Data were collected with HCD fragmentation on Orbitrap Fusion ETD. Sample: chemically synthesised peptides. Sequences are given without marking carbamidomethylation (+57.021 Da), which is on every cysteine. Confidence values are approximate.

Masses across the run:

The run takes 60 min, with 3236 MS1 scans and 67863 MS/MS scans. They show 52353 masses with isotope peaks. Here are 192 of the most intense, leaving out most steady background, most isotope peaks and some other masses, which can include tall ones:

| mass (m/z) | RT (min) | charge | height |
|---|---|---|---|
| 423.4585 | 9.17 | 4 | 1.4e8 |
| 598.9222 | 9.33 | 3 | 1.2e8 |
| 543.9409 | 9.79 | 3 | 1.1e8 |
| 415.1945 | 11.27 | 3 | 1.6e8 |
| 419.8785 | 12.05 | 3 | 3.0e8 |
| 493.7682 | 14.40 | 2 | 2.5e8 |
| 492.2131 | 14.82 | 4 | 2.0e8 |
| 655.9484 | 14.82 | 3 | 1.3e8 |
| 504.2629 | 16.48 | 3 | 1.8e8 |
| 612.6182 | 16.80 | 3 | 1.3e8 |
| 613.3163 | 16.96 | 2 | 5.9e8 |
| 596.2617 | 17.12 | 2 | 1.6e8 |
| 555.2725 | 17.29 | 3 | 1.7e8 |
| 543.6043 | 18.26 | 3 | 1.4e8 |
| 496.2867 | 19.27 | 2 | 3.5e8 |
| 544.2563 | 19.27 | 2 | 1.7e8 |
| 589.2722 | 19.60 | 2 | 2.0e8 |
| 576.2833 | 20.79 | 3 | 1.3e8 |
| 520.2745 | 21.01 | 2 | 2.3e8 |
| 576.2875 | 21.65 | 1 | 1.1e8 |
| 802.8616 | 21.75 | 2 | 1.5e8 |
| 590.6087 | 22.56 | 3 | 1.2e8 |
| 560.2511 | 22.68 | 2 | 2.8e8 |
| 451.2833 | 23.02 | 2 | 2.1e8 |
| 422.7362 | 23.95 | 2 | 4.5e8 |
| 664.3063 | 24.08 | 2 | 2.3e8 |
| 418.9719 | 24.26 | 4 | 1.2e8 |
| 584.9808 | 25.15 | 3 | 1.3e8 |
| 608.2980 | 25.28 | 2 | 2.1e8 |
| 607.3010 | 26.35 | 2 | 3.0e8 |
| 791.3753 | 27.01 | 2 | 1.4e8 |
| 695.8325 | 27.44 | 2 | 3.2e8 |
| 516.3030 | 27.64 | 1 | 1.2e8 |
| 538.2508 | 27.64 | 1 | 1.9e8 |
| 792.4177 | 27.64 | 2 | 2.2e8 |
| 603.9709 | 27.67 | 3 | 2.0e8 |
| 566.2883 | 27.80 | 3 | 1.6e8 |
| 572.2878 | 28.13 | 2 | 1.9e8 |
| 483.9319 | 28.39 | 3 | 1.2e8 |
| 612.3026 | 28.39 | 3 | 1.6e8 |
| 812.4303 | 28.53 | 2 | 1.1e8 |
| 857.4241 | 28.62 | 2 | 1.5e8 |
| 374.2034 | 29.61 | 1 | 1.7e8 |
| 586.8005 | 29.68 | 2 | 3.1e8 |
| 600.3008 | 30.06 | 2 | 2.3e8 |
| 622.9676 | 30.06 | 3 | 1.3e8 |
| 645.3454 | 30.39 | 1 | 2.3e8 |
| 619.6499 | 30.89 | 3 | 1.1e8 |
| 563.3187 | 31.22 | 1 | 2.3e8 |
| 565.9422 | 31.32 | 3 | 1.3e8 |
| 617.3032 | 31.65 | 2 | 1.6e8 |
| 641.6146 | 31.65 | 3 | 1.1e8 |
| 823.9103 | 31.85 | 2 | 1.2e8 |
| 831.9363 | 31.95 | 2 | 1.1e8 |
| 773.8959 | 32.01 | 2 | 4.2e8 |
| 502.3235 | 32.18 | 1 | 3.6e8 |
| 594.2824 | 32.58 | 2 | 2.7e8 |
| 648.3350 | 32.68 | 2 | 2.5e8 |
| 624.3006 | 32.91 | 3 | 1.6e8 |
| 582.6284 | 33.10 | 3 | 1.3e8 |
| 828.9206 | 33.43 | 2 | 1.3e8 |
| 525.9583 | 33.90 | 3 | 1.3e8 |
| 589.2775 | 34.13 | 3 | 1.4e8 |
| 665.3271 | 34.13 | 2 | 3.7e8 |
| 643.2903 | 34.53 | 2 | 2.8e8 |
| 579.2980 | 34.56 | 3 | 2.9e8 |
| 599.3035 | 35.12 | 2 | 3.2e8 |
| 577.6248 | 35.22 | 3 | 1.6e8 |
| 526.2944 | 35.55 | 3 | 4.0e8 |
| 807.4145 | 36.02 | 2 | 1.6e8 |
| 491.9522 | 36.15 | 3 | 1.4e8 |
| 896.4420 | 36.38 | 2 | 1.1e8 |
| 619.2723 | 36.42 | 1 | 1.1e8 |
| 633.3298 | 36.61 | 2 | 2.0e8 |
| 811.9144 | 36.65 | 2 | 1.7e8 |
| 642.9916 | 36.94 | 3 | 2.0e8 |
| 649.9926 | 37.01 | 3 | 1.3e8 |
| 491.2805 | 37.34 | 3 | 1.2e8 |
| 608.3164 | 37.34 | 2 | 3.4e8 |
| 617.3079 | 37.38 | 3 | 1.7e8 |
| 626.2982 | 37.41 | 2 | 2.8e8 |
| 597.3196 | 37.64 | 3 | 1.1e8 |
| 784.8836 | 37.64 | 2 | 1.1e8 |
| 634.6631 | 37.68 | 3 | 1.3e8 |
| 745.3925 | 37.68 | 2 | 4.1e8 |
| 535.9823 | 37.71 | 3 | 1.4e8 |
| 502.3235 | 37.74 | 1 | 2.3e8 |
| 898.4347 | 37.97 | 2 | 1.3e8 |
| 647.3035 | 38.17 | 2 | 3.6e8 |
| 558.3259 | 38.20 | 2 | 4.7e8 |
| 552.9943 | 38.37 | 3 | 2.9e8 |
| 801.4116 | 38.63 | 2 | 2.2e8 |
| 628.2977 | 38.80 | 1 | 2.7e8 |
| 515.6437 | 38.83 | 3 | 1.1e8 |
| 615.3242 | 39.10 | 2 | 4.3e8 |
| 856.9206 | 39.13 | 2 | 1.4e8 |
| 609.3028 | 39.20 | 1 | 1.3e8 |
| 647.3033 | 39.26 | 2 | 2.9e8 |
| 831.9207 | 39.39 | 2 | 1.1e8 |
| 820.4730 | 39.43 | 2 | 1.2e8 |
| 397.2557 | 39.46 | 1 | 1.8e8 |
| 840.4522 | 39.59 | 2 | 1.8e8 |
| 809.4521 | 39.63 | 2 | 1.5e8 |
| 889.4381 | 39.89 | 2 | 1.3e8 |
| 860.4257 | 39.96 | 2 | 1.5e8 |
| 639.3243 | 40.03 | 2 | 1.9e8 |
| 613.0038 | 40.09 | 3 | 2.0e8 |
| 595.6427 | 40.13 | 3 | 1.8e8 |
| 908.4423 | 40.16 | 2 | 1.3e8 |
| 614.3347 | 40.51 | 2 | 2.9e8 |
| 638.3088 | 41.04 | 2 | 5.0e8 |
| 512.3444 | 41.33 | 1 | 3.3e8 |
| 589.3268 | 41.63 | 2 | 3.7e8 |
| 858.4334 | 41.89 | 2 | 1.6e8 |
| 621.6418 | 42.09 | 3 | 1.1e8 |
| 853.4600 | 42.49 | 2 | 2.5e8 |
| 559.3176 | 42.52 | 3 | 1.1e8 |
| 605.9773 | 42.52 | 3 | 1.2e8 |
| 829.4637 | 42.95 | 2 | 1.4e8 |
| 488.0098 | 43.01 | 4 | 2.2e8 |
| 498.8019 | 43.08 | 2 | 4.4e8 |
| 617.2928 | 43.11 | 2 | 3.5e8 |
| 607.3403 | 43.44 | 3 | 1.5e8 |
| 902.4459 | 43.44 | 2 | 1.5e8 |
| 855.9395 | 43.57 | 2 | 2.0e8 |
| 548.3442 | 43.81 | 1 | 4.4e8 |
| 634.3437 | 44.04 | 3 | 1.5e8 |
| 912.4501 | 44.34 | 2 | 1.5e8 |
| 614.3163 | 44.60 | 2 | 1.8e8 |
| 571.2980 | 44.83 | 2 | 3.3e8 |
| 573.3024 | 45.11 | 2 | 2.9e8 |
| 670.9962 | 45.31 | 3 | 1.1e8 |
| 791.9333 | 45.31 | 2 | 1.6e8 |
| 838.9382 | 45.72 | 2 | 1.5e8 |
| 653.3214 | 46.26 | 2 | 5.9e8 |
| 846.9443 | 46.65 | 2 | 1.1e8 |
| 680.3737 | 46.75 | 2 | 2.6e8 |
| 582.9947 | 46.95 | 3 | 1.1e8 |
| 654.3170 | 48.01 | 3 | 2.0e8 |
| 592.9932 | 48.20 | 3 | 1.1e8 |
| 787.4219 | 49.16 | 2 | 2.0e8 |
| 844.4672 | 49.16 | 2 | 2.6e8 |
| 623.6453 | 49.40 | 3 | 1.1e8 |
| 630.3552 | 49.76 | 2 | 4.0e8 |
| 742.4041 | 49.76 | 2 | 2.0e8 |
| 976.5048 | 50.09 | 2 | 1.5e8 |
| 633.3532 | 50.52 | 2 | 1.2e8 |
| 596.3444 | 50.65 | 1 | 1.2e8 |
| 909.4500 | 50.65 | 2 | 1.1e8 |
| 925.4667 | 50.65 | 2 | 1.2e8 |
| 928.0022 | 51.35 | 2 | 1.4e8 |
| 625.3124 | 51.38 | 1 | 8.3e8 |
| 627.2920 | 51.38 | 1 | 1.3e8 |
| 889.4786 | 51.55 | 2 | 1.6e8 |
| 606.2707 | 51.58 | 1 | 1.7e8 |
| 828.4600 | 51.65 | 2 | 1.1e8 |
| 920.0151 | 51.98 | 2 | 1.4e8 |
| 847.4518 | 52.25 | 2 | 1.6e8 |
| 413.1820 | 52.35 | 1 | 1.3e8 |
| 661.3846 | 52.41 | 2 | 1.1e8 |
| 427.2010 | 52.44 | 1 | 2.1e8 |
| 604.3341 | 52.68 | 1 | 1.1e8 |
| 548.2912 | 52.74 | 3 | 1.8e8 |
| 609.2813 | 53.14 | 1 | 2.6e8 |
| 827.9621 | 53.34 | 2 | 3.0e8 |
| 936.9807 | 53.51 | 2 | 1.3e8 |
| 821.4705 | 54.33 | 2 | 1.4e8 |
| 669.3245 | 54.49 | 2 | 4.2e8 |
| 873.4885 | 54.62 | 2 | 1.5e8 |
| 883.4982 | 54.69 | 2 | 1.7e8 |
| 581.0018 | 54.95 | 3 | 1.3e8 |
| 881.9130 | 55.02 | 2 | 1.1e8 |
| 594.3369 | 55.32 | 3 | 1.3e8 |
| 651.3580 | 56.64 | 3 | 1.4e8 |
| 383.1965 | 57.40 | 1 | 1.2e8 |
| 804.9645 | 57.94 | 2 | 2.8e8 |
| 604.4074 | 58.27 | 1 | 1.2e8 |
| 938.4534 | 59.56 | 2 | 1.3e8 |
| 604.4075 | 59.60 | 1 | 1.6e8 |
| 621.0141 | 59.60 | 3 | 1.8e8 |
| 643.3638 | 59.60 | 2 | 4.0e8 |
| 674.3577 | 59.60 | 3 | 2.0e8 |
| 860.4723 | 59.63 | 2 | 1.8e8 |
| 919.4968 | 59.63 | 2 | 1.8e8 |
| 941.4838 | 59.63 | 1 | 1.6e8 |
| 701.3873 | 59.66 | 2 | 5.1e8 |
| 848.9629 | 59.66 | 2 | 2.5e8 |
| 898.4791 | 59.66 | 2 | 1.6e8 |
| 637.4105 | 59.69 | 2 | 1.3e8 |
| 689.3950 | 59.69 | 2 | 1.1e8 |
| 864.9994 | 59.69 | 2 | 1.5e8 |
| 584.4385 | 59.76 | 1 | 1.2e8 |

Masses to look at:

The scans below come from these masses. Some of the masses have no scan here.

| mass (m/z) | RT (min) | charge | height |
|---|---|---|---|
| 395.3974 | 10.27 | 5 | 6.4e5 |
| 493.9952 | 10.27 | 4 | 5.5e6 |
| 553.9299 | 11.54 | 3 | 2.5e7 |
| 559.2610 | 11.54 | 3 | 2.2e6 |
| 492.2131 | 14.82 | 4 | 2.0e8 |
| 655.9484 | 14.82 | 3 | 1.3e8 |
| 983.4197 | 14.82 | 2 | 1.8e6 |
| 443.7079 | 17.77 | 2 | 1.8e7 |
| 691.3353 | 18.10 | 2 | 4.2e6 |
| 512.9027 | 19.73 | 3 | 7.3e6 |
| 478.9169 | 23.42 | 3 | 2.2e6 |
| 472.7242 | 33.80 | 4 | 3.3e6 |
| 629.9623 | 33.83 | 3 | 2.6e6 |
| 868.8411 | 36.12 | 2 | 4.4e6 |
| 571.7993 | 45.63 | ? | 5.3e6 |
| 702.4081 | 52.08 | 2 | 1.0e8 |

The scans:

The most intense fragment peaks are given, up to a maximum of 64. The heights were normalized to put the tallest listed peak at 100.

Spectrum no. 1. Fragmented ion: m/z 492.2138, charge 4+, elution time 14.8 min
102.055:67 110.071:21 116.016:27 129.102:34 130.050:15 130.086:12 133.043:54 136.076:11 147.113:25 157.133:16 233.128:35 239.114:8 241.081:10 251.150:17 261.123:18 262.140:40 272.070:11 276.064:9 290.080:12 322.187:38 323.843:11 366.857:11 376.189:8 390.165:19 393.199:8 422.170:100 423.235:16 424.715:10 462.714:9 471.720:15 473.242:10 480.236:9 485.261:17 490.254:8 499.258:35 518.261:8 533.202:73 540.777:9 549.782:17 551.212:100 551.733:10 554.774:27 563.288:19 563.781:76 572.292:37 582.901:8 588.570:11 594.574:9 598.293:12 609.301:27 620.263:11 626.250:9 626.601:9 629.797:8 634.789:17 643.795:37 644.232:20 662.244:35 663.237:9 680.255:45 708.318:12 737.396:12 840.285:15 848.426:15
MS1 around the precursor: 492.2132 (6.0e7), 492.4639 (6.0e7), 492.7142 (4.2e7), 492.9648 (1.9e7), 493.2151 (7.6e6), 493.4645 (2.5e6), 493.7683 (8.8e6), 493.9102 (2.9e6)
Candidates:
1. ALHTADKPYECEECDK (fairly confident, 85%)
2. another sequence or form (doubtful, 15%)
Assigned peaks:
102.06: E immonium
110.07: H immonium
129.10: y1-H2O
130.09: y1-NH3
133.04: C(cam) immonium
136.08: Y immonium
147.11: y1
157.13: a2
233.13: internal-PY-CO
239.11: internal-HT
251.15: internal-LH
261.12: internal-PY
262.14: y2
272.07: internal-EC-H2O
276.06: internal-CD
290.08: internal-EC
322.19: b3
376.19: b10³⁺
390.17: internal-PYE
422.17: y3
423.24: b4
490.25: b9-H2O²⁺
499.26: b9²⁺
518.26: internal-KPYE
533.20: y4-H2O
551.21: y4
554.77: b10-H2O²⁺
563.78: b10²⁺
594.57: y14³⁺
609.30: b6
634.79: b11-H2O²⁺
643.80: b11²⁺
662.24: y5-H2O
663.24: y5-H2O+i
680.26: y5
708.32: b12²⁺
737.40: b7
840.29: y6

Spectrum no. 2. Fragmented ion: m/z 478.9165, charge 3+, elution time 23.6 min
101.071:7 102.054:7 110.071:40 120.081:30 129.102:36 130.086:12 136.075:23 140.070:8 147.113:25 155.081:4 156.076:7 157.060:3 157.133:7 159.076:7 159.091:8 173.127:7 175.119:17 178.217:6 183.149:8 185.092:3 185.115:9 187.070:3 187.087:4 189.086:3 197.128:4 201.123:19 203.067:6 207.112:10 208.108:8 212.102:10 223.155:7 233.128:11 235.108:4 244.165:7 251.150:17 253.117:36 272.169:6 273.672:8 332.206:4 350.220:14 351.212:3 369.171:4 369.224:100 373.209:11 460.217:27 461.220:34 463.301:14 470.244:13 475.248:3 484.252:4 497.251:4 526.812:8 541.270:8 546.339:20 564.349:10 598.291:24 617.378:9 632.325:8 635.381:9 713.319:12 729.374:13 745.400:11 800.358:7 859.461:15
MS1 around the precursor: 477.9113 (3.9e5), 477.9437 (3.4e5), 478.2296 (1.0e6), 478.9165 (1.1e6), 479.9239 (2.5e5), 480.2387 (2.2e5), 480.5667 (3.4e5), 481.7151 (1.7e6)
Candidates:
1. HLVLTASDGGDPPR (confident, 99%)
Assigned peaks:
110.07: H immonium
159.08: internal-AS
175.12: y1
185.12: y3²⁺
203.07: internal-SD
223.16: a2
251.15: b2
272.17: y2
273.67: b5-H2O²⁺
332.21: b3-H2O
350.22: b3
351.21: y3-H2O
369.22: y3
373.21: internal-LTAS
463.30: b4
484.25: y4
541.27: y5
546.34: b5-H2O
564.35: b5
598.29: y6
617.38: b6-H2O
635.38: b6
713.32: y7
800.36: y8

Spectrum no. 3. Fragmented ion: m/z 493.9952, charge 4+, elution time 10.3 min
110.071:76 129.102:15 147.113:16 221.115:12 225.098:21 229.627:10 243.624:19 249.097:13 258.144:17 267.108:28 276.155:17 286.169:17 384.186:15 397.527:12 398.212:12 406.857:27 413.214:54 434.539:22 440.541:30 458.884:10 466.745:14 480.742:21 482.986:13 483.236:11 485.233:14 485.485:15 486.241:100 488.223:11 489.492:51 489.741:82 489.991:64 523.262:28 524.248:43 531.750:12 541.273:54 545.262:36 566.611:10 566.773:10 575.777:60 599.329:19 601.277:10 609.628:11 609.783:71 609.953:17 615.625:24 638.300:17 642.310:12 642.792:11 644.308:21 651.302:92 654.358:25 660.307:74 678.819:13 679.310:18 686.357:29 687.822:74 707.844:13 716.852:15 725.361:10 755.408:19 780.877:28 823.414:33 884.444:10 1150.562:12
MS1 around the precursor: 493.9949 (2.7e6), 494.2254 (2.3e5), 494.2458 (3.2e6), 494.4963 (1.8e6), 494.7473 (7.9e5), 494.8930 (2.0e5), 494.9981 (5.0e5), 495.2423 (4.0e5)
Candidates:
1. NRNTLSHHEETLQHEK (confident, 99%)
Assigned peaks:
110.07: H immonium
129.10: y1-H2O
147.11: y1
225.10: internal-SH
243.62: b4²⁺
249.10: internal-HE-H2O
258.14: y2-H2O
267.11: internal-HE
276.16: y2
384.19: y9³⁺
406.86: b10³⁺
413.21: y3
440.54: b11³⁺
458.88: y11³⁺
480.74: b8²⁺
486.24: b4
489.49: prec-H2O⁴⁺
489.74: prec-NH3⁴⁺
489.99: prec-NH3⁴⁺+i
523.26: y4-H2O
524.25: y4-NH3
541.27: y4
545.26: b9²⁺
566.61: b14³⁺
566.77: y9-H2O²⁺
575.78: y9²⁺
599.33: b5
601.28: b10-NH3²⁺
609.63: b15³⁺
609.78: b10²⁺
609.95: b15³⁺+i
644.31: y10²⁺
651.30: b11-H2O²⁺
654.36: y5
660.31: b11²⁺
678.82: y11-H2O²⁺
679.31: y11-NH3²⁺
686.36: b6
687.82: y11²⁺
707.84: b12-H2O²⁺
716.85: b12²⁺
755.41: y6
780.88: b13²⁺
823.41: b7
884.44: y7

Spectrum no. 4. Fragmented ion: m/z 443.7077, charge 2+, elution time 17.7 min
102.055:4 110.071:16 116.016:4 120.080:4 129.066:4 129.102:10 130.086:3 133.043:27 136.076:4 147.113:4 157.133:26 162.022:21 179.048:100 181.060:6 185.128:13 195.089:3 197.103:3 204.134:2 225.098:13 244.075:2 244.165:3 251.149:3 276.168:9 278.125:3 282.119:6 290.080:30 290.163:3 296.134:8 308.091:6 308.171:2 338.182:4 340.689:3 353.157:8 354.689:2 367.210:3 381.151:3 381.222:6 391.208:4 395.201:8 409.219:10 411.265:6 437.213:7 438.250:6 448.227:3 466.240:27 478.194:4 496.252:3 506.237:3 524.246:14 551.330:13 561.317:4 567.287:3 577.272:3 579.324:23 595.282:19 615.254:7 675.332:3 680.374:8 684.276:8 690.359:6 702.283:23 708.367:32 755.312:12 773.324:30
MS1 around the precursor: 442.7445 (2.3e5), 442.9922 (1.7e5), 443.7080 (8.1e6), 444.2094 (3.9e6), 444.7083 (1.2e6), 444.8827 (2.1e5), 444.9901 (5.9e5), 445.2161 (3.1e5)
Candidates:
1. LASHGLEC (confident, 99%)
Assigned peaks:
102.06: E immonium
110.07: H immonium
133.04: C(cam) immonium
157.13: a2
179.05: y1
185.13: b2
195.09: internal-HG
197.10: internal-SH-CO
225.10: internal-SH
244.17: a3
278.13: internal-ASH-H2O
282.12: internal-SHG
290.08: y2-H2O
290.16: b6²⁺
296.13: internal-ASH
308.09: y2
308.17: internal-HGL
353.16: internal-ASHG
354.69: b7²⁺
381.22: a4
391.21: b4-H2O
395.20: internal-SHGL
409.22: b4
437.21: internal-HGLE
438.25: a5
448.23: b5-H2O
466.24: b5
478.19: y4
551.33: a6
561.32: b6-H2O
579.32: b6
615.25: y5
680.37: a7
684.28: y6-H2O
690.36: b7-H2O
702.28: y6
708.37: b7
755.31: y7-H2O
773.32: y7

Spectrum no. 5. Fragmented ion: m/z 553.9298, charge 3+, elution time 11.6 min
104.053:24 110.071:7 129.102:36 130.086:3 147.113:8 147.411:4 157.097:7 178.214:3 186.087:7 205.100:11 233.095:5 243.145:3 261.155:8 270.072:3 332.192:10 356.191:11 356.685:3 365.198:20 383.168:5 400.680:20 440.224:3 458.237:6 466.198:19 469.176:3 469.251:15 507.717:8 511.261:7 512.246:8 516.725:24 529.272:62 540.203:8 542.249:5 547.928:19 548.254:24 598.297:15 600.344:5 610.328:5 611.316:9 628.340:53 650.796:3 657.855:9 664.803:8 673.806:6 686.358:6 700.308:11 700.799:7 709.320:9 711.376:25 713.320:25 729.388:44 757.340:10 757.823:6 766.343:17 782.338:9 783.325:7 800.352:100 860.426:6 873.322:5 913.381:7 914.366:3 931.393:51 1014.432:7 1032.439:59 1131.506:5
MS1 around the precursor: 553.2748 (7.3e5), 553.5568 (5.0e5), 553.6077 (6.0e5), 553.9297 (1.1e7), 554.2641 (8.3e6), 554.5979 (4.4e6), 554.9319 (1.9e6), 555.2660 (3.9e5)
Candidates:
1. KNAGSAVTMSDEHANK (confident, 99%)
Assigned peaks:
104.05: M immonium
110.07: H immonium
129.10: y1-H2O
130.09: y1-NH3
147.11: y1
186.09: internal-NA
205.10: internal-TM-CO
233.10: internal-TM
243.15: b2
261.16: y2
332.19: y3
356.19: b8-H2O²⁺
356.69: b8-NH3²⁺
365.20: b8²⁺
400.68: y7²⁺
440.22: b5-H2O
458.24: b5
466.20: y8²⁺
469.25: y4
507.72: y9-H2O²⁺
511.26: b6-H2O
512.25: b6-NH3
516.73: y9²⁺
529.27: b6
547.93: prec-H2O³⁺
548.25: prec-NH3³⁺
598.30: y5
600.34: a7
610.33: b7-H2O
611.32: b7-NH3
628.34: b7
664.80: b13²⁺
673.81: y13²⁺
709.32: y14²⁺
711.38: b8-H2O
713.32: y6
729.39: b8
757.34: b15²⁺
757.82: y15-NH3²⁺
766.34: y15²⁺
782.34: y7-H2O
783.33: y7-NH3
800.35: y7
860.43: b9
913.38: y8-H2O
914.37: y8-NH3
931.39: y8
1014.43: y9-H2O
1032.44: y9
1131.51: y10

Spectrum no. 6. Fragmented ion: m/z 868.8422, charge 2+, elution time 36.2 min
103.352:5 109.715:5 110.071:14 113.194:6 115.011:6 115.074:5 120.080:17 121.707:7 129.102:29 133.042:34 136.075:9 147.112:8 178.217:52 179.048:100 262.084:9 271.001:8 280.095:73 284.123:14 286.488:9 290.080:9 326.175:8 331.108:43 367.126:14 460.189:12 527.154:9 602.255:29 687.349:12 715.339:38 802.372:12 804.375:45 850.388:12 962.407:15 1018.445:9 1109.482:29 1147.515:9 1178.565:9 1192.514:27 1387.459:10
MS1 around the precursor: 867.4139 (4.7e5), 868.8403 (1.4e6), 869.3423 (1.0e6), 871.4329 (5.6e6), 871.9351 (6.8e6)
Candidates:
1. DSVYHLSCFTCSTC (confident, 99%)
Assigned peaks:
110.07: H immonium
120.08: F immonium
133.04: C(cam) immonium
136.08: Y immonium
179.05: y1
262.08: y2-H2O
280.10: y2
284.12: b3-H2O
367.13: y3
527.15: y4
602.26: b5
687.35: a6
715.34: b6
802.37: b7
962.41: b8
1109.48: b9
1192.51: b10-H2O

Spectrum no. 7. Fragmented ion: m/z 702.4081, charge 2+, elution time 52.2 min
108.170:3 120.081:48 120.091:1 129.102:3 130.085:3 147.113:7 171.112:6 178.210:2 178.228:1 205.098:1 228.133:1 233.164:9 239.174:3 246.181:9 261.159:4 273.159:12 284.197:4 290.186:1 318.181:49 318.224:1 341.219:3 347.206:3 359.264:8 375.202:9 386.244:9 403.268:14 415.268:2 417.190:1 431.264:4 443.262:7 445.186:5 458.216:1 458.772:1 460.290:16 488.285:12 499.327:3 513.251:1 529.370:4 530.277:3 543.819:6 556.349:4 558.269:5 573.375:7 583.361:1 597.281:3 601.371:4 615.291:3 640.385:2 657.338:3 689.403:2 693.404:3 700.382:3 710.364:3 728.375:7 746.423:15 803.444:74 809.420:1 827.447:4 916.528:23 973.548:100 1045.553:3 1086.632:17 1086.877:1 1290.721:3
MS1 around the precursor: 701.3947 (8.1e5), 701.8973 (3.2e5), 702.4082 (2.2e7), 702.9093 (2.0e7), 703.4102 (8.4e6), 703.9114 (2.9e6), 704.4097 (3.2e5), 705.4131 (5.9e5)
Candidates:
1. LGFLGLGGCGLIVK (confident, 99%)
Assigned peaks:
120.08: F immonium
129.10: y1-H2O
130.09: y1-NH3
147.11: y1
171.11: b2
205.10: internal-GF
228.13: internal-GLG
233.16: internal-FL-CO
246.18: y2
261.16: internal-FL
284.20: internal-LGL
290.19: a3
318.18: b3
341.22: internal-LGLG
359.26: y3
375.20: internal-GFLG
403.27: a4
431.26: b4
458.77: y9²⁺
460.29: a5
488.29: b5
529.37: y5
543.82: y11²⁺
573.38: a6
583.36: b6-H2O
601.37: b6
640.39: b7-H2O
689.40: y6
693.40: prec-H2O²⁺
746.42: y7
803.44: y8
916.53: y9
973.55: y10
1045.55: b11
1086.63: y11
1290.72: y13

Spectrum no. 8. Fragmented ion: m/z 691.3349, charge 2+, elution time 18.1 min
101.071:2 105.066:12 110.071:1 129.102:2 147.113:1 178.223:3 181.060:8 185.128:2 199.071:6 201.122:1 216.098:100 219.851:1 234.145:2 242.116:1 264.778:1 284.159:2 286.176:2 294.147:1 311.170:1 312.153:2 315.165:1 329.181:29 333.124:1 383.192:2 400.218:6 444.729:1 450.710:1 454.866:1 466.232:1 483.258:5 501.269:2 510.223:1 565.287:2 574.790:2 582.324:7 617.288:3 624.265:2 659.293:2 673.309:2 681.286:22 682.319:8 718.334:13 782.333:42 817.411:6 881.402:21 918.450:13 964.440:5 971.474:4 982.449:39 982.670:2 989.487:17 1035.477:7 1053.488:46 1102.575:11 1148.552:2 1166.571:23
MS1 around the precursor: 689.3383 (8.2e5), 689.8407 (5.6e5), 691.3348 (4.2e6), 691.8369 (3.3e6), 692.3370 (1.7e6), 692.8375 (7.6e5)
Candidates:
1. SQIATVTGNM[Oxidation]ESK (confident, 99%)
Assigned peaks:
101.07: Q immonium
129.10: y1-H2O
147.11: y1
185.13: internal-IA
199.07: b2-NH3
201.12: internal-TV
216.10: b2
234.15: y2
286.18: internal-IAT
311.17: b3-H2O
312.15: b3-NH3
329.18: b3
383.19: b4-NH3
400.22: b4
483.26: b5-H2O
501.27: b5
510.22: y4
582.32: b6-H2O
617.29: y6-CH4SO
624.27: y5
681.29: y6
718.33: y7-CH4SO
782.33: y7
817.41: y8-CH4SO
881.40: y8
918.45: y9-CH4SO
964.44: y9-H2O
982.45: y9
989.49: y10-CH4SO
1035.48: y10-H2O
1053.49: y10
1102.58: y11-CH4SO
1166.57: y11

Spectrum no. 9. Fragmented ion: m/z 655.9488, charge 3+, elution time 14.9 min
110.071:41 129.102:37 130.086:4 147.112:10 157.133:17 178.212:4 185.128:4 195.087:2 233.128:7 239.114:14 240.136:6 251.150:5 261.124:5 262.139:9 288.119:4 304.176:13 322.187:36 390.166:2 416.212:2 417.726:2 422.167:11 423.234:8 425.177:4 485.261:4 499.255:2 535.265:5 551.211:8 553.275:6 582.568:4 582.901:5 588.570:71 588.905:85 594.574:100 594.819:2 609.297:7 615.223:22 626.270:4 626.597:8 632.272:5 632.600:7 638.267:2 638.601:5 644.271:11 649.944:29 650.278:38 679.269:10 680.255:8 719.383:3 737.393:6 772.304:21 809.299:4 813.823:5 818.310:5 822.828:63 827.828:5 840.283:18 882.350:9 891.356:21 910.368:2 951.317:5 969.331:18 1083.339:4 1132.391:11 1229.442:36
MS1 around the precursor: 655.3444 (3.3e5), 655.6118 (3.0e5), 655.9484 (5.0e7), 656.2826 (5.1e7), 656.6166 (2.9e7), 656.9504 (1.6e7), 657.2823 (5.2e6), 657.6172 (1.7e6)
Candidates:
1. ALHTGEKPYECEECDK (leaning, 80%)
2. ALHTADKPYECEECDK (doubtful, 15%)
Assigned peaks, assuming the first:
110.07: H immonium
129.10: y1-H2O
130.09: y1-NH3
147.11: y1
157.13: a2
185.13: b2
233.13: internal-PY-CO
239.11: internal-HT
251.15: internal-LH
261.12: internal-PY
262.14: y2
288.12: internal-TGE
304.18: b3-H2O
322.19: b3
390.17: internal-PYE
416.21: internal-TGEK
417.73: b8²⁺
422.17: y3
423.23: b4
425.18: internal-HTGE
499.26: b9²⁺
551.21: y4
594.57: y14³⁺
609.30: b6
615.22: y9²⁺
632.27: y15³⁺
632.60: y15³⁺+i
649.94: prec-H2O³⁺
650.28: prec-NH3³⁺
679.27: y10²⁺
680.26: y5
719.38: b7-H2O
737.39: b7
772.30: y12²⁺
813.82: y13-H2O²⁺
822.83: y13²⁺
840.28: y6
882.35: y14-H2O²⁺
891.36: y14²⁺
910.37: b15²⁺
951.32: y7-H2O
969.33: y7
1132.39: y8
1229.44: y9

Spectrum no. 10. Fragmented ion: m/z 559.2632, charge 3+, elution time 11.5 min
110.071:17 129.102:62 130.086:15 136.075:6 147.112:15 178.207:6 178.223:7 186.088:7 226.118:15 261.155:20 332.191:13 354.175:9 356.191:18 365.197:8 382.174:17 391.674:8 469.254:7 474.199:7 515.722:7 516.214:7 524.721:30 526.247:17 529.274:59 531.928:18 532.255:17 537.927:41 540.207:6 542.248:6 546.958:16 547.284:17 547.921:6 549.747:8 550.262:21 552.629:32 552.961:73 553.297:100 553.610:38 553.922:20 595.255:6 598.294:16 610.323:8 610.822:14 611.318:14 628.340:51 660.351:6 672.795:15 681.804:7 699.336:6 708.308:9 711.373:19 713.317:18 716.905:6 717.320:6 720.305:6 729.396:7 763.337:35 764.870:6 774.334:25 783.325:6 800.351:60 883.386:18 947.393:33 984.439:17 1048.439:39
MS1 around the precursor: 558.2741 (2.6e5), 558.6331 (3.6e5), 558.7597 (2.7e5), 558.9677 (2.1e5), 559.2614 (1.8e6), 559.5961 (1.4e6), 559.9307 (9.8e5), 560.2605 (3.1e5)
Relative to scan 5, the neutral mass is about 16.00 Da heavier. Recurring here: scan 5's b8²⁺, y1, y2, y3, y4, y5, y6 and y7. Shifted by that mass, divided by the ion's charge: that scan's b13²⁺ to 672.80, y8 to 947.39, y8²⁺ to 474.20, y9 to 1048.44, y9²⁺ to 524.72.
Candidates:
1. KNAGSAVTM[Oxidation]SDEHANK (confident, 99%)
Assigned peaks:
110.07: H immonium
129.10: y1-H2O
130.09: y1-NH3
147.11: y1
186.09: internal-NA
226.12: b2-NH3
261.16: y2
332.19: y3
354.18: b4-NH3
356.19: b8-H2O²⁺
365.20: b8²⁺
391.67: y7-H2O²⁺
469.25: y4
474.20: y8²⁺
515.72: y9-H2O²⁺
516.21: y9-NH3²⁺
524.72: y9²⁺
529.27: b6
537.93: prec-CH4SO³⁺
595.26: b12-H2O²⁺
598.29: y5
610.32: b7-H2O
611.32: b7-NH3
628.34: b7
672.80: b13²⁺
681.80: y13²⁺
708.31: b14²⁺
711.37: b8-H2O
713.32: y6
717.32: y14²⁺
729.40: b8
774.33: y15²⁺
783.33: y7-NH3
800.35: y7
883.39: y8-CH4SO
947.39: y8
984.44: y9-CH4SO
1048.44: y9

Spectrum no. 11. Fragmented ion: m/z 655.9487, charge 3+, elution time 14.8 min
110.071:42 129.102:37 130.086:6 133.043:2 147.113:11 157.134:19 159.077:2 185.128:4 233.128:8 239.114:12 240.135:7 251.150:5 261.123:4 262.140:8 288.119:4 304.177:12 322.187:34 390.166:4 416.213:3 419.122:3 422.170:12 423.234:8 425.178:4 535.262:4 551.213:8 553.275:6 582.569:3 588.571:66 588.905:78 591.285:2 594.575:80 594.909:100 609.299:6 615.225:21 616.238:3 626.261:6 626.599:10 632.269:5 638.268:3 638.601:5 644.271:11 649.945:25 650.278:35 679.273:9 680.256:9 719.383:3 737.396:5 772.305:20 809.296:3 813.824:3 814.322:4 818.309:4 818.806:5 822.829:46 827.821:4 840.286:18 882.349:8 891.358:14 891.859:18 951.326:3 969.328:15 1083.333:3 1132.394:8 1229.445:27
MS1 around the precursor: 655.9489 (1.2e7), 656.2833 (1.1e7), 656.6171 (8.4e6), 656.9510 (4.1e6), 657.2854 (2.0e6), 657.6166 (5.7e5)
The same neutral mass as scan 1, in a different charge state and at about the same time. Shared peaks include that scan's b7, y1, y2, y3, y4, y5, y6 and y14³⁺.
Candidates:
1. ALHTADKPYECEECDK (leaning, 80%)
2. ALHTGEKPYECEECDK (doubtful, 10%)
Assigned peaks, assuming the first:
110.07: H immonium
129.10: y1-H2O
130.09: y1-NH3
133.04: C(cam) immonium
147.11: y1
157.13: a2
185.13: b2
233.13: internal-PY-CO
239.11: internal-HT
251.15: internal-LH
261.12: internal-PY
262.14: y2
288.12: internal-TAD
304.18: b3-H2O
322.19: b3
390.17: internal-PYE
416.21: internal-TADK
419.12: internal-ECE
422.17: y3
423.23: b4
425.18: internal-HTAD
551.21: y4
591.29: b6-H2O
594.58: y14³⁺
594.91: y14³⁺+i
609.30: b6
615.23: y9²⁺
632.27: y15³⁺
649.95: prec-H2O³⁺
650.28: prec-NH3³⁺
679.27: y10²⁺
680.26: y5
719.38: b7-H2O
737.40: b7
772.31: y12²⁺
813.82: y13-H2O²⁺
814.32: y13-NH3²⁺
822.83: y13²⁺
840.29: y6
882.35: y14-H2O²⁺
891.36: y14²⁺
891.86: y14²⁺+i
951.33: y7-H2O
969.33: y7
1132.39: y8
1229.45: y9

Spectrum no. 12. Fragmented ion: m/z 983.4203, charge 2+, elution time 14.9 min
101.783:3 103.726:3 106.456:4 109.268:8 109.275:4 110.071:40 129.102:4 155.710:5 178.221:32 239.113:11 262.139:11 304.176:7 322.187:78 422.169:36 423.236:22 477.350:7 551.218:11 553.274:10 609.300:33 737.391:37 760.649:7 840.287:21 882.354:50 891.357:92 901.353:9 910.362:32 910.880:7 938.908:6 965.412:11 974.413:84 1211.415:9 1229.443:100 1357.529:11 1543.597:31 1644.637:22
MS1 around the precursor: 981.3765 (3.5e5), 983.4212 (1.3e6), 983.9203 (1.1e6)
The same neutral mass as scan 1, in a different charge state and at about the same time. Recurring here: scan 1's b3, b4, b6, b7, y2, y3, y4 and y6.
Candidates:
1. ALHTADKPYECEECDK (fairly confident, 85%)
2. another sequence or form (doubtful, 15%)
Assigned peaks:
110.07: H immonium
129.10: y1-H2O
239.11: internal-HT
262.14: y2
304.18: b3-H2O
322.19: b3
422.17: y3
423.24: b4
551.22: y4
609.30: b6
737.39: b7
840.29: y6
882.35: y14-H2O²⁺
891.36: y14²⁺
901.35: b15-H2O²⁺
910.36: b15²⁺
938.91: y15-H2O²⁺
974.41: prec-H2O²⁺
1211.42: y9-H2O
1229.44: y9
1357.53: y10
1543.60: y12
1644.64: y13

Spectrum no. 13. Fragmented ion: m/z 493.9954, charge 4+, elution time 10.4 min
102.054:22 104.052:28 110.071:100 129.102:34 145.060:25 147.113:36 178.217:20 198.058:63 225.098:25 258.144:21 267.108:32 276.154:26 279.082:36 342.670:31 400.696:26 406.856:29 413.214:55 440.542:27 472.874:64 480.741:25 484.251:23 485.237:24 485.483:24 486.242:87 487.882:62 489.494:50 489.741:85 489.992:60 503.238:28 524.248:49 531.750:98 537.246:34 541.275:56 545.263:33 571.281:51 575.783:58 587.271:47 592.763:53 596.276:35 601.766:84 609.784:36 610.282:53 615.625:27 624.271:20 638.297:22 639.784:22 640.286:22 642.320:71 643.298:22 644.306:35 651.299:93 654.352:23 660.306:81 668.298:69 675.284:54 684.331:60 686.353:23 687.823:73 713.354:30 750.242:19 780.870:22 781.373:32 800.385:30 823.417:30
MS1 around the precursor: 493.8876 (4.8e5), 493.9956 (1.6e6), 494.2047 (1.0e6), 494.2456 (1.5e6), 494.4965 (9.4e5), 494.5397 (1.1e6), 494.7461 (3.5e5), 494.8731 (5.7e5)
The same precursor as scan 3 and at about the same time. The peaks in common include that scan's y1, y2, y3, y4, y5, y9²⁺, y10²⁺ and y11²⁺.
Candidates:
1. NRNTLSHHEETLQHEK (confident, 99%)
Assigned peaks:
102.05: E immonium
110.07: H immonium
129.10: y1-H2O
147.11: y1
225.10: internal-SH
258.14: y2-H2O
267.11: internal-HE
276.15: y2
406.86: b10³⁺
413.21: y3
440.54: b11³⁺
480.74: b8²⁺
486.24: b4
489.49: prec-H2O⁴⁺
489.74: prec-NH3⁴⁺
489.99: prec-NH3⁴⁺+i
524.25: y4-NH3
541.28: y4
545.26: b9²⁺
575.78: y9²⁺
609.78: b10²⁺
610.28: b10²⁺+i
644.31: y10²⁺
651.30: b11-H2O²⁺
654.35: y5
660.31: b11²⁺
686.35: b6
687.82: y11²⁺
780.87: b13²⁺
781.37: b13²⁺+i
823.42: b7

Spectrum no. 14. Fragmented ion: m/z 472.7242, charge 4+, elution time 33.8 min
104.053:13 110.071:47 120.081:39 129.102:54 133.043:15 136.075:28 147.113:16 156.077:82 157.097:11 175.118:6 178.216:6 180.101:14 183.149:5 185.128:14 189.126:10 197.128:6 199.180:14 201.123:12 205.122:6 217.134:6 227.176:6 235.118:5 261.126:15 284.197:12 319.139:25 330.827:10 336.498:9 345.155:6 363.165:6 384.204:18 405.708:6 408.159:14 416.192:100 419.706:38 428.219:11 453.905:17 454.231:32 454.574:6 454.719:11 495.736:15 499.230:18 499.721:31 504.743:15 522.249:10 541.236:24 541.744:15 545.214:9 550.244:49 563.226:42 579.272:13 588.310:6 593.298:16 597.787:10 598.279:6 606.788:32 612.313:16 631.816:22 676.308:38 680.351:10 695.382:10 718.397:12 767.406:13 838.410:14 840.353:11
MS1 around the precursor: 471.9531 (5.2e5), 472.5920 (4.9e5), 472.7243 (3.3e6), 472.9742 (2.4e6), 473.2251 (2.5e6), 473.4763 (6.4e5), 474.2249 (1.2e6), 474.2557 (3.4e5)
Candidates:
1. MKPHCAICTLLM[Oxidation]PYH (confident, 99%)
Assigned peaks:
104.05: M immonium
110.07: H immonium
133.04: C(cam) immonium
136.08: Y immonium
156.08: y1
185.13: internal-AI
199.18: internal-LL-CO
227.18: internal-LL
235.12: internal-PH
261.13: internal-LM[Oxidation]
319.14: y2
345.16: internal-CAI
363.17: b6²⁺
408.16: internal-M[Oxidation]PY
416.19: y3
419.71: b7²⁺
499.23: y4-CH4SO
499.72: b8²⁺
541.24: b9-H2O²⁺
541.74: b9-H2O²⁺+i
545.21: y4-H2O
550.24: b9²⁺
563.23: y4
579.27: internal-PHCAI
597.79: b10-H2O²⁺
598.28: b10-NH3²⁺
606.79: b10²⁺
612.31: y5-CH4SO
676.31: y5
838.41: b7

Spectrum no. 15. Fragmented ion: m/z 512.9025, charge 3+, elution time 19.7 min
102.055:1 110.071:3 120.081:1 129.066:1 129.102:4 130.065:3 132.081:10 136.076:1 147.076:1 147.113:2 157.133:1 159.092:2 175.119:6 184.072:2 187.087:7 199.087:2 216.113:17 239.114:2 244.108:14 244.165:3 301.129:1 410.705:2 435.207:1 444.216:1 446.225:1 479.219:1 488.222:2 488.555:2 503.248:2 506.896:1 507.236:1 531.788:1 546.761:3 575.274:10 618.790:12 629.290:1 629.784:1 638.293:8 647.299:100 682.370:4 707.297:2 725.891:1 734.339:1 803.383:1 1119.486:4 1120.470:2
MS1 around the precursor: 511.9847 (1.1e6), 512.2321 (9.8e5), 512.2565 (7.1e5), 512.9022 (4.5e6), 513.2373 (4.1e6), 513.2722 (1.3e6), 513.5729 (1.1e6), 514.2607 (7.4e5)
Candidates:
1. GWGSGSNAGYRGPDR (confident, 99%)
Assigned peaks:
129.07: internal-AG
136.08: Y immonium
159.09: W immonium
175.12: y1
216.11: a2
244.11: b2
301.13: b3
410.71: y7²⁺
444.22: y4
446.23: y8²⁺
503.25: y9²⁺
506.90: prec-H2O³⁺
507.24: prec-H2O³⁺+i
546.76: y10²⁺
575.27: y11²⁺
618.79: y12²⁺
638.29: y13-H2O²⁺
647.30: y13²⁺
803.38: y7-NH3

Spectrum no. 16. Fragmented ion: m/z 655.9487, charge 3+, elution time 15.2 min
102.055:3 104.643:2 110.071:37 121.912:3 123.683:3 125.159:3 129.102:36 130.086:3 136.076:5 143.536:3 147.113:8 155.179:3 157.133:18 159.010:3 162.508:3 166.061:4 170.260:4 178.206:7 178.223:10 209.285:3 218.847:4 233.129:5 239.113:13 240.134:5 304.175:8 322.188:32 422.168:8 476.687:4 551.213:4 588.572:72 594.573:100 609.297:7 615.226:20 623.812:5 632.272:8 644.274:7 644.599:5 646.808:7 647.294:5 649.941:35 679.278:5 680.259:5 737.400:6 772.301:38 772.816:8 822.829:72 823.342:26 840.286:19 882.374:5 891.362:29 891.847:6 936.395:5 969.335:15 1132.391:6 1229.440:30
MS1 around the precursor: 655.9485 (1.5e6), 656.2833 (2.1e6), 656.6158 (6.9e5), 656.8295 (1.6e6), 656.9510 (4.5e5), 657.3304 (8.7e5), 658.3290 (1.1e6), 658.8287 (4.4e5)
Same neutral mass as scan 12, at another charge and at about the same time. The peaks in common include scan 12's b3, b6, b7, y3, y4, y6, y9 and y14²⁺.
Candidates:
1. ALHTADKPYECEECDK (leaning, 80%)
2. ALHTGEKPYECEECDK (doubtful, 10%)
Assigned peaks, assuming the first:
102.06: E immonium
110.07: H immonium
129.10: y1-H2O
130.09: y1-NH3
136.08: Y immonium
147.11: y1
157.13: a2
239.11: internal-HT
304.18: b3-H2O
322.19: b3
422.17: y3
551.21: y4
594.57: y14³⁺
609.30: b6
615.23: y9²⁺
632.27: y15³⁺
649.94: prec-H2O³⁺
679.28: y10²⁺
680.26: y5
737.40: b7
772.30: y12²⁺
822.83: y13²⁺
823.34: y13²⁺+i
840.29: y6
882.37: y14-H2O²⁺
891.36: y14²⁺
969.34: y7
1132.39: y8
1229.44: y9

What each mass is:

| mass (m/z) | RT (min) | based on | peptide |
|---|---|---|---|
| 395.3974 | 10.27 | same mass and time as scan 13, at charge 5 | NRNTLSHHEETLQHEK |
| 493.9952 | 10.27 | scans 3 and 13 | NRNTLSHHEETLQHEK |
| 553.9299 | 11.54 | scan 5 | KNAGSAVTMSDEHANK |
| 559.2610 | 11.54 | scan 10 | KNAGSAVTM[Oxidation]SDEHANK |
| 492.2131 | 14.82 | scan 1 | ALHTADKPYECEECDK |
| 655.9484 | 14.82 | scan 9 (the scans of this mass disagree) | ALHTGEKPYECEECDK (uncertain) |
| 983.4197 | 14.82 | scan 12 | ALHTADKPYECEECDK |
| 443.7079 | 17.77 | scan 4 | LASHGLEC |
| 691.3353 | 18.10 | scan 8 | SQIATVTGNM[Oxidation]ESK |
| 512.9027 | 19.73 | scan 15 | GWGSGSNAGYRGPDR |
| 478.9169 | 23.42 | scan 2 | HLVLTASDGGDPPR |
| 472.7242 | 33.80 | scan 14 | MKPHCAICTLLM[Oxidation]PYH |
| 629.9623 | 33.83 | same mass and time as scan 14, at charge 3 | MKPHCAICTLLM[Oxidation]PYH |
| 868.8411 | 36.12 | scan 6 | DSVYHLSCFTCSTC |
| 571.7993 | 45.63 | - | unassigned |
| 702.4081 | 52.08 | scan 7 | LGFLGLGGCGLIVK |